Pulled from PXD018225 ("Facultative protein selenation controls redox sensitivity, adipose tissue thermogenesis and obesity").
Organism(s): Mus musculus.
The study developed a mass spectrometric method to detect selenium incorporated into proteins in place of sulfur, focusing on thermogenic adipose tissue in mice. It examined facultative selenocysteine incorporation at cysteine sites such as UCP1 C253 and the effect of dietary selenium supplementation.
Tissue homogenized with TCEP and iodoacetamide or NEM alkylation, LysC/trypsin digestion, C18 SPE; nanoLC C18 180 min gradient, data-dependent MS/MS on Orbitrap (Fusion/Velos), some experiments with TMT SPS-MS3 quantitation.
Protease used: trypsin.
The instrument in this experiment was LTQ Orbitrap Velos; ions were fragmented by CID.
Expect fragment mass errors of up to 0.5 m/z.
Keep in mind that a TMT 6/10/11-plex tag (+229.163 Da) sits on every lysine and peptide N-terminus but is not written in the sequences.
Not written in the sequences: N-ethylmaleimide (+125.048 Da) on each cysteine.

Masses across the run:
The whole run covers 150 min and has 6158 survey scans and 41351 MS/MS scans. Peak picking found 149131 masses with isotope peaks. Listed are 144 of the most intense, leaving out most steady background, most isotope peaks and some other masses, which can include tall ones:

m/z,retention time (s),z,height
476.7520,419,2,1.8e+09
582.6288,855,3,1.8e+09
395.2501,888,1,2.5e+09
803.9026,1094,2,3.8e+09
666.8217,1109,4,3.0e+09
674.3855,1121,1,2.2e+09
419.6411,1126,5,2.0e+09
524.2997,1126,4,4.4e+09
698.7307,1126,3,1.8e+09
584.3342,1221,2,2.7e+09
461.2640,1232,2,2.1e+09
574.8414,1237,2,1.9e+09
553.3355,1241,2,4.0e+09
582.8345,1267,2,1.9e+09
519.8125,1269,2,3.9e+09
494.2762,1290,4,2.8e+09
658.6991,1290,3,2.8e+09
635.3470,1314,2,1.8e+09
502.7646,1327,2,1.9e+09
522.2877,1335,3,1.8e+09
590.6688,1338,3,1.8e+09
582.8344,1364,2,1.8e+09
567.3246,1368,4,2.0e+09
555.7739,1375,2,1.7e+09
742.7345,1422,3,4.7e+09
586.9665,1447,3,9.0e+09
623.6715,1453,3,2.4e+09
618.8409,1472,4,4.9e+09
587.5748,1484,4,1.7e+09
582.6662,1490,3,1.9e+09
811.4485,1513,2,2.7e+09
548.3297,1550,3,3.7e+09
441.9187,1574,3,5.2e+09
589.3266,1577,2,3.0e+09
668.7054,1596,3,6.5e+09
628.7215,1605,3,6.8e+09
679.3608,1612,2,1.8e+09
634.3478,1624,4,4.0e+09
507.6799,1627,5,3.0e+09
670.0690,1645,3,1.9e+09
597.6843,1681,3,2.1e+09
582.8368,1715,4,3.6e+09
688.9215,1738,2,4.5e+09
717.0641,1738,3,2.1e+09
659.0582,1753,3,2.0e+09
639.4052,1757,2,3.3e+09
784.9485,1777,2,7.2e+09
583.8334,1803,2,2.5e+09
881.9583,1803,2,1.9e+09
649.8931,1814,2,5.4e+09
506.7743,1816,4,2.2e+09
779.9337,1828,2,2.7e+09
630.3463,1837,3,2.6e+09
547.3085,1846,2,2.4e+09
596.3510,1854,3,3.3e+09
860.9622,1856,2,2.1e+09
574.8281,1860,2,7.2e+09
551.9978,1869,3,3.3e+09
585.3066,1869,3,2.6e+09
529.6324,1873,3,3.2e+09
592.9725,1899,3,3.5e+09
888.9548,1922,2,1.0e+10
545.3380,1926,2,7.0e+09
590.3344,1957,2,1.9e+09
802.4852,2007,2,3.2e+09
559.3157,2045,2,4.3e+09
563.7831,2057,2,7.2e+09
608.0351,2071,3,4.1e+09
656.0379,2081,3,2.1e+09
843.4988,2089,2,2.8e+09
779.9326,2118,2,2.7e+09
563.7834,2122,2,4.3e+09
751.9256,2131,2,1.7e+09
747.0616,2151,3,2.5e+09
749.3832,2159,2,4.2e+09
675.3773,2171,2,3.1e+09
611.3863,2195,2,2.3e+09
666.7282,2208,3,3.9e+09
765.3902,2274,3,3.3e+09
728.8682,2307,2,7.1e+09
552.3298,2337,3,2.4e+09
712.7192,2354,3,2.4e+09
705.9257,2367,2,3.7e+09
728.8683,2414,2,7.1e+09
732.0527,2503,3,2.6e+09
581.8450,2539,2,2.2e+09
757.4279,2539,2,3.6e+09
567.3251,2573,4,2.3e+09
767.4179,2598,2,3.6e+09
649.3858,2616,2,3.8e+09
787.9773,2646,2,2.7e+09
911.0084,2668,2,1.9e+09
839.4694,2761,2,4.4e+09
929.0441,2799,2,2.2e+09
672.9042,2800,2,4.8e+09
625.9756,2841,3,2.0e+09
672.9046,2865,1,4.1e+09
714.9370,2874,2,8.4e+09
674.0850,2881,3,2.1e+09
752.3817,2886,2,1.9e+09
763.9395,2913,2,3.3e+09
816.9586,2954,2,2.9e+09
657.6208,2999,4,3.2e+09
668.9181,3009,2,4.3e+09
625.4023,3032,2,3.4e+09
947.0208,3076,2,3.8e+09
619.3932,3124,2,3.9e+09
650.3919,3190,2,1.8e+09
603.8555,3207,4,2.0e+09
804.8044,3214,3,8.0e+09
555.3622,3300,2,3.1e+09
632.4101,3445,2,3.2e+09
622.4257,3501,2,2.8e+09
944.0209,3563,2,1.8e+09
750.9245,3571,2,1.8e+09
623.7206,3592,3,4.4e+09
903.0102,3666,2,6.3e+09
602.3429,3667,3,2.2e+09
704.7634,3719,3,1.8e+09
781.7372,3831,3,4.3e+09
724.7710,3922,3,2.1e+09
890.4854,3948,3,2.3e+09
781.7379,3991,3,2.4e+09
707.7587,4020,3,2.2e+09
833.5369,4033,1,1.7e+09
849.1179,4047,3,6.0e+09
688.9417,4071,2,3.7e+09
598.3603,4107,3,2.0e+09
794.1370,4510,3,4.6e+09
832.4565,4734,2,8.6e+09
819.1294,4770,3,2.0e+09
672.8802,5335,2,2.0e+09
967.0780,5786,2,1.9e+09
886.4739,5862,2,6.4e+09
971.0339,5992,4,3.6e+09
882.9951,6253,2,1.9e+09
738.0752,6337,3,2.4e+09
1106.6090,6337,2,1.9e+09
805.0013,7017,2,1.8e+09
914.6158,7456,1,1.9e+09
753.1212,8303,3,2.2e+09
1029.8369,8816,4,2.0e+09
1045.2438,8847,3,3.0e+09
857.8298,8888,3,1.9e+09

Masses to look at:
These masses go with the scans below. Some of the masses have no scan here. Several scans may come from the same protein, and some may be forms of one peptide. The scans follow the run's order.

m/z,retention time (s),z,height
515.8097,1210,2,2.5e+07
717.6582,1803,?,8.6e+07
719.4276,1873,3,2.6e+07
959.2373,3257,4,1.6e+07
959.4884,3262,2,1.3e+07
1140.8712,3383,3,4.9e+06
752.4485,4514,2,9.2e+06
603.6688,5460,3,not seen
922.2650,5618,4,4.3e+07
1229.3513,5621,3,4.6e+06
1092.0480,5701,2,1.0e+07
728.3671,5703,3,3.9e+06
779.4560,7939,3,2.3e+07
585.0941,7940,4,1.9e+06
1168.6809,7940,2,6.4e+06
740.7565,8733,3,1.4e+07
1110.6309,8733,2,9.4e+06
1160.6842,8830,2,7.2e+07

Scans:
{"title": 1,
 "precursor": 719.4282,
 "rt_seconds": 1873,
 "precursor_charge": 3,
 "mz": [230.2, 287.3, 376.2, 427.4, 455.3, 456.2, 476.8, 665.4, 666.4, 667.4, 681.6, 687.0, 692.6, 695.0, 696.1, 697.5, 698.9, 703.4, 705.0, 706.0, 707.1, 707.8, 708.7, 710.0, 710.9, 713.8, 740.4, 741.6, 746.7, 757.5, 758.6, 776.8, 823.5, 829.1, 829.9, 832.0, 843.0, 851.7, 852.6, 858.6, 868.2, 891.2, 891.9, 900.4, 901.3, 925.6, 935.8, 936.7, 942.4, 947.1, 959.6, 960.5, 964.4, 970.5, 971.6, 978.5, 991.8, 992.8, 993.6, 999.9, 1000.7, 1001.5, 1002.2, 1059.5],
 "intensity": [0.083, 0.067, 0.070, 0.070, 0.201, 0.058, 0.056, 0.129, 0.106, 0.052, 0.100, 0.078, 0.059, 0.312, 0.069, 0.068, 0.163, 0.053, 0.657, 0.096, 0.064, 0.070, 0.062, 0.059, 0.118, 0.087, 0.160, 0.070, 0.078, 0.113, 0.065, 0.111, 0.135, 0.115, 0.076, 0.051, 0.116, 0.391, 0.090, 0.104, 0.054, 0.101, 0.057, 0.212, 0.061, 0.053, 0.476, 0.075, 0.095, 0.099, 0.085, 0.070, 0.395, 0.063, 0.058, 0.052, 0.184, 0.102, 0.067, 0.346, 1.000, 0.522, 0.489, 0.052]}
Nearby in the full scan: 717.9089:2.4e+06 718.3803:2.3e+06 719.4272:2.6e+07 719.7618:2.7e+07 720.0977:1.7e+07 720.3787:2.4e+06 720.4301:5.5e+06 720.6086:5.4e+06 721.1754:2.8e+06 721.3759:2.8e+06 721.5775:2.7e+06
Candidate peptides:
1. GPAPLGTFQVTTPQRK, probability 0.99
Source protein: Delta(14)-sterol reductase LBR (Lbr, Q3U9G9)
What each peak is:
376.2: y1
757.5: y4
858.6: y5
959.6: y6
851.7: y13^2+
935.8: y15^2+
287.3: b1
455.3: b3
665.4: b5
823.5: b7
970.5: b8
891.2: b15^2+
476.8: b8-18^2+
713.8: parent-18^3+
456.2: b3 13C
758.6: y4 13C

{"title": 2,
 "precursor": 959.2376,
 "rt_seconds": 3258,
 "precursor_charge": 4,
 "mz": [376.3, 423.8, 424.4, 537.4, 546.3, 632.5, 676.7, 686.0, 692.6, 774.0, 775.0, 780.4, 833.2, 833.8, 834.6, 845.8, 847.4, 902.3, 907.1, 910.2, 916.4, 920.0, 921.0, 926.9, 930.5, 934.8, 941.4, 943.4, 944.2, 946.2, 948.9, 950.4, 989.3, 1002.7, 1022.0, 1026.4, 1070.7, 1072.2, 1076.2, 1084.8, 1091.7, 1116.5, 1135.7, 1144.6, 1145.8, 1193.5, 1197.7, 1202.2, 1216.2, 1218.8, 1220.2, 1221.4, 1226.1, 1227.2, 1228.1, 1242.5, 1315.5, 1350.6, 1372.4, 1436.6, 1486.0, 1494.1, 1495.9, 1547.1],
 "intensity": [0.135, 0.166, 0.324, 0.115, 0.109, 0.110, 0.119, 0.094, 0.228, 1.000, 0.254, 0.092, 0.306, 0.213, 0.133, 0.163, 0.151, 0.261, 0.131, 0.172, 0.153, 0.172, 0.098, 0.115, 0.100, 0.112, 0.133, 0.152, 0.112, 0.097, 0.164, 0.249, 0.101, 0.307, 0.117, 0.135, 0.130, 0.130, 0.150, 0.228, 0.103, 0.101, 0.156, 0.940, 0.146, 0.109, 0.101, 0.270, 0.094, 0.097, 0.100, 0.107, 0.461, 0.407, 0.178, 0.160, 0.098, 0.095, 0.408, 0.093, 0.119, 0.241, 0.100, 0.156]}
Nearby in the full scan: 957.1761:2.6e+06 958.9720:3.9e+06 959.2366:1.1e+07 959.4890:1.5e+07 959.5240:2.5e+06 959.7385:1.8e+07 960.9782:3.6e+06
Candidate peptides:
1. TSSRPAMIGSLTDGSTETFWESGDEDKNK, probability 0.99
Source protein: E3 ubiquitin-protein ligase MYCBP2 (Mycbp2, Q7TPH6)
What each peak is:
376.3: y1
847.4: y3
424.4: y3^2+
1091.7: y5
632.5: y7^2+
1350.6: y8
907.1: y11^2+
1022.0: y13^2+
1116.5: y15^2+
1144.6: y16^2+
1202.2: y17^2+
902.3: y20^3+
1026.4: y24^3+
537.4: b8^2+
774.0: b13^2+
845.8: b15^2+
1242.5: b21^2+
1372.4: b24^2+
1436.6: b25^2+
1076.2: b19-18^2+
1002.7: y23^3+ or b18-18^2+

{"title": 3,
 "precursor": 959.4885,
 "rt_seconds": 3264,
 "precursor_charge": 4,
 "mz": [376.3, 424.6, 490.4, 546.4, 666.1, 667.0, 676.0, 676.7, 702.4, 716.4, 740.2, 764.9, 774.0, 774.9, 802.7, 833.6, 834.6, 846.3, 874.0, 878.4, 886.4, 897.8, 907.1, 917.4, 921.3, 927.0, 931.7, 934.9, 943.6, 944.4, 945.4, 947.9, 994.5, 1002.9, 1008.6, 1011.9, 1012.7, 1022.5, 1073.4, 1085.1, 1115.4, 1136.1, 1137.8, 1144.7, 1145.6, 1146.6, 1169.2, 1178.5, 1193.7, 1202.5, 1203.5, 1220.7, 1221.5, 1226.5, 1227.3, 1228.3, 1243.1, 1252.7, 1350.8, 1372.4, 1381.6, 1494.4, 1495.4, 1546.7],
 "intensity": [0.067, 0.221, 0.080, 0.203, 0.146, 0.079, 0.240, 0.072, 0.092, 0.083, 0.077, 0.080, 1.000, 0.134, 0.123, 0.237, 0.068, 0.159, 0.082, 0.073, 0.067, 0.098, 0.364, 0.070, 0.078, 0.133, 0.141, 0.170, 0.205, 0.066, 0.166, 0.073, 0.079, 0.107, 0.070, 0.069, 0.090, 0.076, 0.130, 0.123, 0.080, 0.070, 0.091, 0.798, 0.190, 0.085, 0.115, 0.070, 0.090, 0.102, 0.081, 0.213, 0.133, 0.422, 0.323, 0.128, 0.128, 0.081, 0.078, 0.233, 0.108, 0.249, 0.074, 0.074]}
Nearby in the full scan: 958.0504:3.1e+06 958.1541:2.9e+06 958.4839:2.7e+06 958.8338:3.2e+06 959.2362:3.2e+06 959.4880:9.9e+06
Candidate peptides:
1. TSSRPAMIGSLTDGSTETFWESGDEDKNK at M+1, probability 0.99
Source protein: E3 ubiquitin-protein ligase MYCBP2 (Mycbp2, Q7TPH6)
What each peak is:
376.3: y1
490.4: y2
424.6: y3^2+
546.4: y5^2+
1350.8: y8
676.0: y8^2+
833.6: y10^2+
907.1: y11^2+
1144.7: y16^2+
1202.5: y17^2+
1252.7: y18^2+
1381.6: y21^2+
921.3: y21^3+
666.1: b11^2+
716.4: b12^2+
1546.7: b13
774.0: b13^2+
802.7: b14^2+
846.3: b15^2+
1085.1: b19^2+
1243.1: b21^2+
943.6: b7-17
1169.2: b20-18^2+
1372.4: b24^2+ or y21-18^2+
1494.4: b26^2+ or y23-18^2+
944.4: b7-17 13C

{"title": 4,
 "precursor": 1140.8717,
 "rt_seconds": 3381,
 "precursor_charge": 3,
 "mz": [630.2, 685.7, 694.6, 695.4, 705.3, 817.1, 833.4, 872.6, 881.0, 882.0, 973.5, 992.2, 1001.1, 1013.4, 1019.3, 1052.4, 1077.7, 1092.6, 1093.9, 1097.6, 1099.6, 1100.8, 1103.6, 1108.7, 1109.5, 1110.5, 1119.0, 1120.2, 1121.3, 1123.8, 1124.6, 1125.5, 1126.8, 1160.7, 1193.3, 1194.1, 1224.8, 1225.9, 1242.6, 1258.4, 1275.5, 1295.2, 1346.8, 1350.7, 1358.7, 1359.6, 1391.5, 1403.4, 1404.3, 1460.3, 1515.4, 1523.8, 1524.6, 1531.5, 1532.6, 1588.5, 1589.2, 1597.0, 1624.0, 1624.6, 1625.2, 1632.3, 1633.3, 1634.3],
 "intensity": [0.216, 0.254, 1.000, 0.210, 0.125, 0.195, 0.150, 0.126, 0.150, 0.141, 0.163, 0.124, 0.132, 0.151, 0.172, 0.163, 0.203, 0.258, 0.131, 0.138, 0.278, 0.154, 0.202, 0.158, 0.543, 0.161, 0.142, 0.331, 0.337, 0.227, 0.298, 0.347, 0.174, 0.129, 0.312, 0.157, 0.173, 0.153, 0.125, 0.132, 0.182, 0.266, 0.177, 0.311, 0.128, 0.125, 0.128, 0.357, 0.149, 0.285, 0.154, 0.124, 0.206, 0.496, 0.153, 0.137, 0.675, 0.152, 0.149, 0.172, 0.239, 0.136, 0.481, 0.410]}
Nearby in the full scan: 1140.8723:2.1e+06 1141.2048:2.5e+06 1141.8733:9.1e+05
Candidate peptides:
1. MSQEQWQQQQEEEDERETAALLEEAR, probability 0.99
Source protein: Splicing factor YJU2 (Yju2, Q9D6J3)
What each peak is:
872.6: y8
973.5: y9
694.6: y12^2+
881.0: y15^2+
1358.7: y22^2+
705.3: b4
833.4: b5
1019.3: b6
1275.5: b8
1224.8: b17^2+
1523.8: b23^2+
1588.5: b24^2+
1624.0: b25^2+
1258.4: y11 or b8-17

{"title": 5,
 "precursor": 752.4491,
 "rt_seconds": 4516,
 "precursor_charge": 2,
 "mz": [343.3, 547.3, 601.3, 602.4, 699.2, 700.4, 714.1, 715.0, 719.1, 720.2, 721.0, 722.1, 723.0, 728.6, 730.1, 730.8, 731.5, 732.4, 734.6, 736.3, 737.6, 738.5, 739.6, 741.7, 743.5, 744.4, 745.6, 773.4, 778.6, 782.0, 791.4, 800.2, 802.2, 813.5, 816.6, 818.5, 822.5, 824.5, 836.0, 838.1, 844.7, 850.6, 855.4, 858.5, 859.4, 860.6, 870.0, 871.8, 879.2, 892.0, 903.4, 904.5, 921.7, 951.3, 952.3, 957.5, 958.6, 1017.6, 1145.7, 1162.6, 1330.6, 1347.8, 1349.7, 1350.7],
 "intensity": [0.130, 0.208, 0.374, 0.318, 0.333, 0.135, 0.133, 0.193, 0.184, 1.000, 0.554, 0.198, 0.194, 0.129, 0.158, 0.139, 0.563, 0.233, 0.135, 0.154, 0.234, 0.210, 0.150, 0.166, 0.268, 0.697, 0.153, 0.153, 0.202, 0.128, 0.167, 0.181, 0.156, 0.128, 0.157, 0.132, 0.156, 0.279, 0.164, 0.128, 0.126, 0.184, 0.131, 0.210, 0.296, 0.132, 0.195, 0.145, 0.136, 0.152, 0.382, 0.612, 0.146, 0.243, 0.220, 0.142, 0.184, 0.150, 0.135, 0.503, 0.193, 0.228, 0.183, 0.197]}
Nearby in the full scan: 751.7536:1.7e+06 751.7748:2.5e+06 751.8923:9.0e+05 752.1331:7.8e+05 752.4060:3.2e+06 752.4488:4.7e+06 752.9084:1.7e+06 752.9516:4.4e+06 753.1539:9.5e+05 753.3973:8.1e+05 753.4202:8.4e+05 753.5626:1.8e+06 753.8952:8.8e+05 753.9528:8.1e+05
Candidate peptides:
1. LGFVSGLIQQGR, probability 0.90
Source protein: V-type proton ATPase 116 kDa subunit a 2 (Atp6v0a2, P15920)
What each peak is:
601.3: y5
858.5: y8
957.5: y9
343.3: b1
547.3: b3
903.4: b7
743.5: parent-18^2+
744.4: parent-17^2+

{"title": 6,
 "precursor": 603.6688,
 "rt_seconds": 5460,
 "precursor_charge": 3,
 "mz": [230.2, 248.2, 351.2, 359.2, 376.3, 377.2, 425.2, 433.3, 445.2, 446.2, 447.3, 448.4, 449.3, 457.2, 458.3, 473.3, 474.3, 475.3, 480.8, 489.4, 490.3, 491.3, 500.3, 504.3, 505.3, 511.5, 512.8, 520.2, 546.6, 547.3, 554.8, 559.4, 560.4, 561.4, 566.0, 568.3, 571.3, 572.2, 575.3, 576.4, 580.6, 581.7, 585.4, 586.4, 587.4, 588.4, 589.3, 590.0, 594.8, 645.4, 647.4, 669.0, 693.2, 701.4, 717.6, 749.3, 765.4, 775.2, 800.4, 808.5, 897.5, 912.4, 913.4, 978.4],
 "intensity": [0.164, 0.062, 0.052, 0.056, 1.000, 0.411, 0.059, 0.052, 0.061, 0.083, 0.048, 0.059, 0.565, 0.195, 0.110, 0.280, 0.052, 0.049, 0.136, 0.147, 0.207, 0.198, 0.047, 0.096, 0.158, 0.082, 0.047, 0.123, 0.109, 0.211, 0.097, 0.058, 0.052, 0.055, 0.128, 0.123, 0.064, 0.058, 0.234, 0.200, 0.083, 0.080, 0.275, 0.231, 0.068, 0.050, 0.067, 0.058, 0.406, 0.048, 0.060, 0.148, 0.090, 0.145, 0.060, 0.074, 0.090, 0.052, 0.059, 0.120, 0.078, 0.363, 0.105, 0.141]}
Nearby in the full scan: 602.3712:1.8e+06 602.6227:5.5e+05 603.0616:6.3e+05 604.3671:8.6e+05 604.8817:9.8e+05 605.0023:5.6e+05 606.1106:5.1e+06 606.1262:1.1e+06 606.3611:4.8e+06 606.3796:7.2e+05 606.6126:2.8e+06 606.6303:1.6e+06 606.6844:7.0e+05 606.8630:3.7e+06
Candidate peptides:
1. YIMAGFPVCPK, probability 0.99
Source protein: 2',5'-phosphodiesterase 12 (Pde12, Q3TIU4)
What each peak is:
376.3: y1
473.3: y2
701.4: y3
351.2: y3^2+
800.4: y4
897.5: y5
449.3: y5^2+
765.4: b5
912.4: b6
457.2: b6^2+
505.3: b7^2+
554.8: b8^2+
669.0: b9^2+
359.2: y1-17
474.3: y2 13C
913.4: b6 13C

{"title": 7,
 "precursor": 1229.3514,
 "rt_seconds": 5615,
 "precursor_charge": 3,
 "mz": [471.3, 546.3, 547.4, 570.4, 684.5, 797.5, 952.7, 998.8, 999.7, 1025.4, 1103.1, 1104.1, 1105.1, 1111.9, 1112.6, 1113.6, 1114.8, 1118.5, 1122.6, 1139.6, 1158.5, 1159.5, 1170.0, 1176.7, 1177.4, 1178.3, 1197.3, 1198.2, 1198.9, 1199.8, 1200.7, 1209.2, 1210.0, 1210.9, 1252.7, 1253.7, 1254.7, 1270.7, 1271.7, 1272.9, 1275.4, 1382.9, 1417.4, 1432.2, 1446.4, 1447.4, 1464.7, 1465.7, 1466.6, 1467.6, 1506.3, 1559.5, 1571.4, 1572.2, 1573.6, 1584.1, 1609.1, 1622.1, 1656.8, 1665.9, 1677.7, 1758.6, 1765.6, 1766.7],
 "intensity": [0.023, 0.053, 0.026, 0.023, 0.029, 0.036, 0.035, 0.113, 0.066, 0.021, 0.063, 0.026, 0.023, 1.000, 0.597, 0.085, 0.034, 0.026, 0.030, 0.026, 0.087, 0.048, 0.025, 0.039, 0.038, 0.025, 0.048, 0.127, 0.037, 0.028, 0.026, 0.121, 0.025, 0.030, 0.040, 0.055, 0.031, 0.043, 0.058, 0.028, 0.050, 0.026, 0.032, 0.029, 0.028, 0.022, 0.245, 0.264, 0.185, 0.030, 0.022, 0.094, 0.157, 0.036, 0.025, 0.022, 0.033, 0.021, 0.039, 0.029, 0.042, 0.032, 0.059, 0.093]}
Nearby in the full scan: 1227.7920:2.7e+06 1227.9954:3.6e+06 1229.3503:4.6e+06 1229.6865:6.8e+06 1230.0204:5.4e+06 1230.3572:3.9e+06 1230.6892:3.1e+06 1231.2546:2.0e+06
Candidate peptides:
1. QLVNICINPDPEKRPDIAYVYDVAK, probability 0.90
Source protein: Serine/threonine-protein kinase Nek7 (Nek7, Q9ES74)
What each peak is:
546.3: y3
1270.7: y9
998.8: y13^2+
1111.9: y15^2+
471.3: b2
570.4: b3
684.5: b4
797.5: b5
1025.4: b6
1464.7: b10
1139.6: y8-18
1253.7: y9-17
1465.7: y11-17
1254.7: y9-17 13C
1466.6: y11-17 13C

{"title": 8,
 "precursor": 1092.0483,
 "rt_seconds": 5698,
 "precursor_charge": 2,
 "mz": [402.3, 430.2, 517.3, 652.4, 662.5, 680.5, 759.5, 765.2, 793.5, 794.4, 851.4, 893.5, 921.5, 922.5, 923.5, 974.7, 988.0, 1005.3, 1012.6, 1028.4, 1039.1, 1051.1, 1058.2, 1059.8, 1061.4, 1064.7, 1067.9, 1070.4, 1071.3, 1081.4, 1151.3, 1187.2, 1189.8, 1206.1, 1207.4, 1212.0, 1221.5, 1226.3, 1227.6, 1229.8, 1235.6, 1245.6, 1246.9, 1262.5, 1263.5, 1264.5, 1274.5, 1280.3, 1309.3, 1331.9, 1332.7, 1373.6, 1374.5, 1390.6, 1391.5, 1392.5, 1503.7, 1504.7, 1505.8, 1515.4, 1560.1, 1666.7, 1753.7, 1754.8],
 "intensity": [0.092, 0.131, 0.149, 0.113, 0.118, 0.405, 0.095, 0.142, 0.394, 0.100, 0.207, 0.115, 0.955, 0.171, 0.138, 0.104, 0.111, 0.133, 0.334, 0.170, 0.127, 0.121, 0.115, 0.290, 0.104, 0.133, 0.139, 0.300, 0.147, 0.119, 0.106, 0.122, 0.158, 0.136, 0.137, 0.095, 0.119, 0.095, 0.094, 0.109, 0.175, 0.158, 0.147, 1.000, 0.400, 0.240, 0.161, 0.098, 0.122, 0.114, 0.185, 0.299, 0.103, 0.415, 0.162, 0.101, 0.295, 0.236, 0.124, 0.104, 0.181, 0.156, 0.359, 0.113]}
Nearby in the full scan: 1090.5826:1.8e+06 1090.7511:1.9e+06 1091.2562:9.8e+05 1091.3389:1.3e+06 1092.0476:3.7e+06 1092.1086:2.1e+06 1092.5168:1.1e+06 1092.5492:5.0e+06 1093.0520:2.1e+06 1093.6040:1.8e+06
Candidate peptides:
1. SISYIQPNTVCFWDR, probability 0.99
Source protein: Myeloid-associated differentiation marker (Myadm, O35682)
What each peak is:
851.4: y5
1262.5: y9
1390.6: y10
1503.7: y11
1666.7: y12
1753.7: y13
430.2: b2
517.3: b3
680.5: b4
793.5: b5
921.5: b6
1332.7: b10
1373.6: y10-17
402.3: a2
652.4: a4
893.5: a6
794.4: b5 13C
922.5: b6 13C
1263.5: y9 13C
1374.5: y10-17 13C
1391.5: y10 13C
1504.7: y11 13C
1754.8: y13 13C

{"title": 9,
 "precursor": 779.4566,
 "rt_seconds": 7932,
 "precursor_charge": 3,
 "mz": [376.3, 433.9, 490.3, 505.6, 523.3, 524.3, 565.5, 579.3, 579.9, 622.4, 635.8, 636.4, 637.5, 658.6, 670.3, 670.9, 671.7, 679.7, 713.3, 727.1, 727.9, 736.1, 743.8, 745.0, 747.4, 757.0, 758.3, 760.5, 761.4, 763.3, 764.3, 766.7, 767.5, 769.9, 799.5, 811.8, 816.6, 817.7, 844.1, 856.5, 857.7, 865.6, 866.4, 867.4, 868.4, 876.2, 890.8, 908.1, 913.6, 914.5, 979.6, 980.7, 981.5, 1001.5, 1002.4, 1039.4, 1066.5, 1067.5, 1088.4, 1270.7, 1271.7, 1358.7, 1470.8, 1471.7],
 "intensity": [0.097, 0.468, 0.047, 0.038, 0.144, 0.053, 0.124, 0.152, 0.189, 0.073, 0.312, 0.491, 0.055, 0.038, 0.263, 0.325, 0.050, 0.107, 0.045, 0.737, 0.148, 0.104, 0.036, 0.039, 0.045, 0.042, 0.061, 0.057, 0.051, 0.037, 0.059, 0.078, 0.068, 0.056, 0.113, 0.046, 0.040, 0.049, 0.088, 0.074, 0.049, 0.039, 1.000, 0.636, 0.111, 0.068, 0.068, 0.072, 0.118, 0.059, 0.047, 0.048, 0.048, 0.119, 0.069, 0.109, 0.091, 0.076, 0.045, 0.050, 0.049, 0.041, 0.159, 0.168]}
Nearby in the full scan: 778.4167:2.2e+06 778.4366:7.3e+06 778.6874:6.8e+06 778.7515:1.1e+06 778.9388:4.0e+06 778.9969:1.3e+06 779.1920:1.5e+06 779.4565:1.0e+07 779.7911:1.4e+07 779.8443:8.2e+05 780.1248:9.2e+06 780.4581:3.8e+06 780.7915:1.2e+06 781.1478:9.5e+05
Candidate peptides:
1. IQSQIGGPFLSLPM[+15.9949]VFK, probability 0.99
Source protein: Mitochondrial nicotinamide adenine dinucleotide transporter SLC25A51 (Slc25a51, Q5HZI9)
What each peak is:
376.3: y1
523.3: y2
622.4: y3
866.4: y5
433.9: y5^2+
979.6: y6
490.3: y6^2+
1066.5: y7
799.5: b5
856.5: b6
913.6: b7
579.3: b9^2+
1270.7: b10
635.8: b10^2+
679.7: b11^2+
1470.8: b12
736.1: b12^2+
670.3: b11-18^2+
727.1: b12-18^2+
524.3: y2 13C
857.7: b6 13C
867.4: y5 13C
914.5: b7 13C
1067.5: y7 13C
1271.7: b10 13C
1471.7: b12 13C

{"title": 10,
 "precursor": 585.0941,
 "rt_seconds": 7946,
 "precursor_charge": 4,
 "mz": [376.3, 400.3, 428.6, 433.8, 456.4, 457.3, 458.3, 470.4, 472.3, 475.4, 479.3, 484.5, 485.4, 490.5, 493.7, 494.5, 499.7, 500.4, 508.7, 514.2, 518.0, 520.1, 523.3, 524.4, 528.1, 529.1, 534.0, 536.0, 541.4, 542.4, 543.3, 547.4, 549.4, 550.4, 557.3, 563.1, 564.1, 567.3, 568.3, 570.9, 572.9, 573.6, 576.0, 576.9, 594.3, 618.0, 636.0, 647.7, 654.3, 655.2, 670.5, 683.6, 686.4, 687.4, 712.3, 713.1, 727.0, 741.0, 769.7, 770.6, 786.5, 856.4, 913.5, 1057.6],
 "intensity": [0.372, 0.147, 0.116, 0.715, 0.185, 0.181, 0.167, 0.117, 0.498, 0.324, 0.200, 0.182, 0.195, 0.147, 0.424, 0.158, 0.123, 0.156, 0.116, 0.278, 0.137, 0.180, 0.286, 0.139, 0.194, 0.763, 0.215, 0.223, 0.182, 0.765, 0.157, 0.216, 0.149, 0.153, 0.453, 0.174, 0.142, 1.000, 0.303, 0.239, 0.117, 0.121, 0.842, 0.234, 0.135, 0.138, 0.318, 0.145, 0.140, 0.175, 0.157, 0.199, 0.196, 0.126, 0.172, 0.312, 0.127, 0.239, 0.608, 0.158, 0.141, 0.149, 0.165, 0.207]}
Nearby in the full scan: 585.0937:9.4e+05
Candidate peptides:
1. IQSQIGGPFLSLPM[+15.9949]VFK at M+1, probability 0.90
2. IQSQIGGPFLSLP[+15.9949]MVFK at M+1, probability 0.05
Source protein: Mitochondrial nicotinamide adenine dinucleotide transporter SLC25A51 (Slc25a51, Q5HZI9)
What each peak is, assuming the first:
376.3: y1
523.3: y2
433.8: y5^2+
490.5: y6^2+
712.3: y10^2+
741.0: y11^2+
686.4: b4
856.4: b6
913.5: b7
636.0: b10^2+
769.7: y12^2+ or y4

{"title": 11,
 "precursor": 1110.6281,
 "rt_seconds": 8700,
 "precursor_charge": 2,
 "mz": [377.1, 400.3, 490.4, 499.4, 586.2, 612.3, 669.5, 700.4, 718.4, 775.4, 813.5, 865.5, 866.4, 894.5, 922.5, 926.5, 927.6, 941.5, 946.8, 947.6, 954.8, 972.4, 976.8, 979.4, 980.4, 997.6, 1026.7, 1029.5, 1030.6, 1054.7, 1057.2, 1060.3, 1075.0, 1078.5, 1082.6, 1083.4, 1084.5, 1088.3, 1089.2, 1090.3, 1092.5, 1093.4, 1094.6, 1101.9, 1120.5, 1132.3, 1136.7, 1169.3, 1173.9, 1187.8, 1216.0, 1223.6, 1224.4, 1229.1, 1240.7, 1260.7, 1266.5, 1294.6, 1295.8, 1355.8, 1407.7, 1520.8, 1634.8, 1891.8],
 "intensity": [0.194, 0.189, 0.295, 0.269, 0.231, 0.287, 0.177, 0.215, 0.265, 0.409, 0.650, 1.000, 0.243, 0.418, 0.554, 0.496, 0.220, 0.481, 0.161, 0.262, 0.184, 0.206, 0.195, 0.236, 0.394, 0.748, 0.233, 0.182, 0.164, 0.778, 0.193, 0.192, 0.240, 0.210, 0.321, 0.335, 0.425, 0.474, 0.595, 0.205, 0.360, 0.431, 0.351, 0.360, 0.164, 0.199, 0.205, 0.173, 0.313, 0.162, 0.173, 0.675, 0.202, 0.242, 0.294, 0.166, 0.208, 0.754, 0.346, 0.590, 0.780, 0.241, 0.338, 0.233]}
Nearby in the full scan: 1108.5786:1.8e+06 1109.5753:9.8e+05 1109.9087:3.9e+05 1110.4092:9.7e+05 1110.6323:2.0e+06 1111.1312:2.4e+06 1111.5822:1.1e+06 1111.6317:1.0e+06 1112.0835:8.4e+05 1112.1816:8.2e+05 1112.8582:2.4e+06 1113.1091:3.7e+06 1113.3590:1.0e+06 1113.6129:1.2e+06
Candidate peptides:
1. VQENLLASGVDLVTYITR, probability 0.99
Source protein: V-type proton ATPase subunit C 1 (Atp6v1c1, Q9Z1G3)
What each peak is:
865.5: y7
980.4: y8
1136.7: y10
1223.6: y11
612.3: y11^2+
1294.6: y12
1407.7: y13
1520.8: y14
1634.8: y15
1891.8: y17
946.8: y17^2+
586.2: b3
700.4: b4
813.5: b5
926.5: b6
997.6: b7
1084.5: b8
1240.7: b10
1355.8: b11
979.4: b7-18
1101.9: parent-18^2+
866.4: y7 13C
927.6: b6 13C
1224.4: y11 13C
1295.8: y12 13C

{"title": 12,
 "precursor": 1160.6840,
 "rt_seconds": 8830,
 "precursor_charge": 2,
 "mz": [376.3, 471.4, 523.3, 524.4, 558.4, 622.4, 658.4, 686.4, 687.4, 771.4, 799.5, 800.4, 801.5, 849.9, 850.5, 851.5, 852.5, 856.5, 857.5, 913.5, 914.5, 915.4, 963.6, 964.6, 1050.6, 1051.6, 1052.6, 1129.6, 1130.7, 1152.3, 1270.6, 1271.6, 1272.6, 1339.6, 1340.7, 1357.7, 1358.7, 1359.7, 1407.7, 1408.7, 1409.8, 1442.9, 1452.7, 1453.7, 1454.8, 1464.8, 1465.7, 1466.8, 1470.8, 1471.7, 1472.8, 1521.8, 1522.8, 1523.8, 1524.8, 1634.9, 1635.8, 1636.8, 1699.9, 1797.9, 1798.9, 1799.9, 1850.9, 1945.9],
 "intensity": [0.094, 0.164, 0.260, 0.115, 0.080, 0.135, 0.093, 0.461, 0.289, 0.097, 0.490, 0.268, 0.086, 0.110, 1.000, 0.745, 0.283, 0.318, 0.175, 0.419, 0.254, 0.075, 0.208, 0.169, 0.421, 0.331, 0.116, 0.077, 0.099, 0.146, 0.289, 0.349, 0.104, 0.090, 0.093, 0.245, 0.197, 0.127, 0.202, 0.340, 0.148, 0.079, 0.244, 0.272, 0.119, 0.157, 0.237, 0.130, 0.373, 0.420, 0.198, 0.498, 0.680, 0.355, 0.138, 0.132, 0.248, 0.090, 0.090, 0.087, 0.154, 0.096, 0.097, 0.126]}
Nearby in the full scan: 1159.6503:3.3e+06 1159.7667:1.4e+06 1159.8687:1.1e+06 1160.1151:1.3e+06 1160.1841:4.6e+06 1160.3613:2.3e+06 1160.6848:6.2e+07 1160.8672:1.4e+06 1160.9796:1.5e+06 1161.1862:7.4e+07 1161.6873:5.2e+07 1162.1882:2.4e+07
Against scan 9, the neutral mass is about 15.99 Da lighter. The peaks in common include that scan's b5, b6, b7, b10, b12, y1, y2 and y3. Moved by the same mass: scan 9's y5 to 850.5, y6 to 963.6, y7 to 1050.6.
Candidate peptides:
1. IQSQIGGPFLSLPMVFK, probability 0.99
Source protein: Mitochondrial nicotinamide adenine dinucleotide transporter SLC25A51 (Slc25a51, Q5HZI9)
What each peak is:
376.3: y1
523.3: y2
622.4: y3
850.5: y5
963.6: y6
1050.6: y7
1407.7: y10
1464.8: y11
1521.8: y12
1634.9: y13
471.4: b2
558.4: b3
686.4: b4
799.5: b5
856.5: b6
913.5: b7
1270.6: b10
1357.7: b11
1470.8: b12
1797.9: b15
1340.7: b11-17
1452.7: b12-18
1453.7: b12-17
658.4: a4
771.4: a5
1129.6: a9
1442.9: a12
524.4: y2 13C
800.4: b5 13C
857.5: b6 13C
914.5: b7 13C
1051.6: y7 13C
1358.7: b11 13C
1454.8: b12-17 13C
1471.7: b12 13C

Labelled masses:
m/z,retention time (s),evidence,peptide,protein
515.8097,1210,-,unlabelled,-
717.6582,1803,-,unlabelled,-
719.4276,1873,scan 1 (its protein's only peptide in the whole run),GPAPLGTFQVTTPQRK,Lbr (rests on one peptide)
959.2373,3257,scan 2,TSSRPAMIGSLTDGSTETFWESGDEDKNK,Mycbp2
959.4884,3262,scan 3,TSSRPAMIGSLTDGSTETFWESGDEDKNK at M+1,Mycbp2
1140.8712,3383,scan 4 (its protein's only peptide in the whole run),MSQEQWQQQQEEEDERETAALLEEAR,Yju2 (rests on one peptide)
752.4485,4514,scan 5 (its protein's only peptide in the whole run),LGFVSGLIQQGR,Atp6v0a2 (rests on one peptide)
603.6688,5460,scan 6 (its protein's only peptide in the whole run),YIMAGFPVCPK,Pde12 (rests on one peptide)
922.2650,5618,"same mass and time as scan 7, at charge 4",QLVNICINPDPEKRPDIAYVYDVAK,Nek7
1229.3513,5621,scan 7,QLVNICINPDPEKRPDIAYVYDVAK,Nek7
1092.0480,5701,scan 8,SISYIQPNTVCFWDR,Myadm
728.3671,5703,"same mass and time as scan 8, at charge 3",SISYIQPNTVCFWDR,Myadm
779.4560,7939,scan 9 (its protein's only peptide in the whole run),IQSQIGGPFLSLPM[+15.9949]VFK,Slc25a51 (rests on one peptide)
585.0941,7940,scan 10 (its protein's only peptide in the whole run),IQSQIGGPFLSLPM[+15.9949]VFK at M+1 (site uncertain),Slc25a51 (rests on one peptide)
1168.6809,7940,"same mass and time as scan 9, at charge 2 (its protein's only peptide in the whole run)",IQSQIGGPFLSLPM[+15.9949]VFK,Slc25a51 (rests on one peptide)
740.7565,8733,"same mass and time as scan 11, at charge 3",VQENLLASGVDLVTYITR,Atp6v1c1
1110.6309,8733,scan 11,VQENLLASGVDLVTYITR,Atp6v1c1
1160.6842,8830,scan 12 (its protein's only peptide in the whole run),IQSQIGGPFLSLPMVFK,Slc25a51 (rests on one peptide)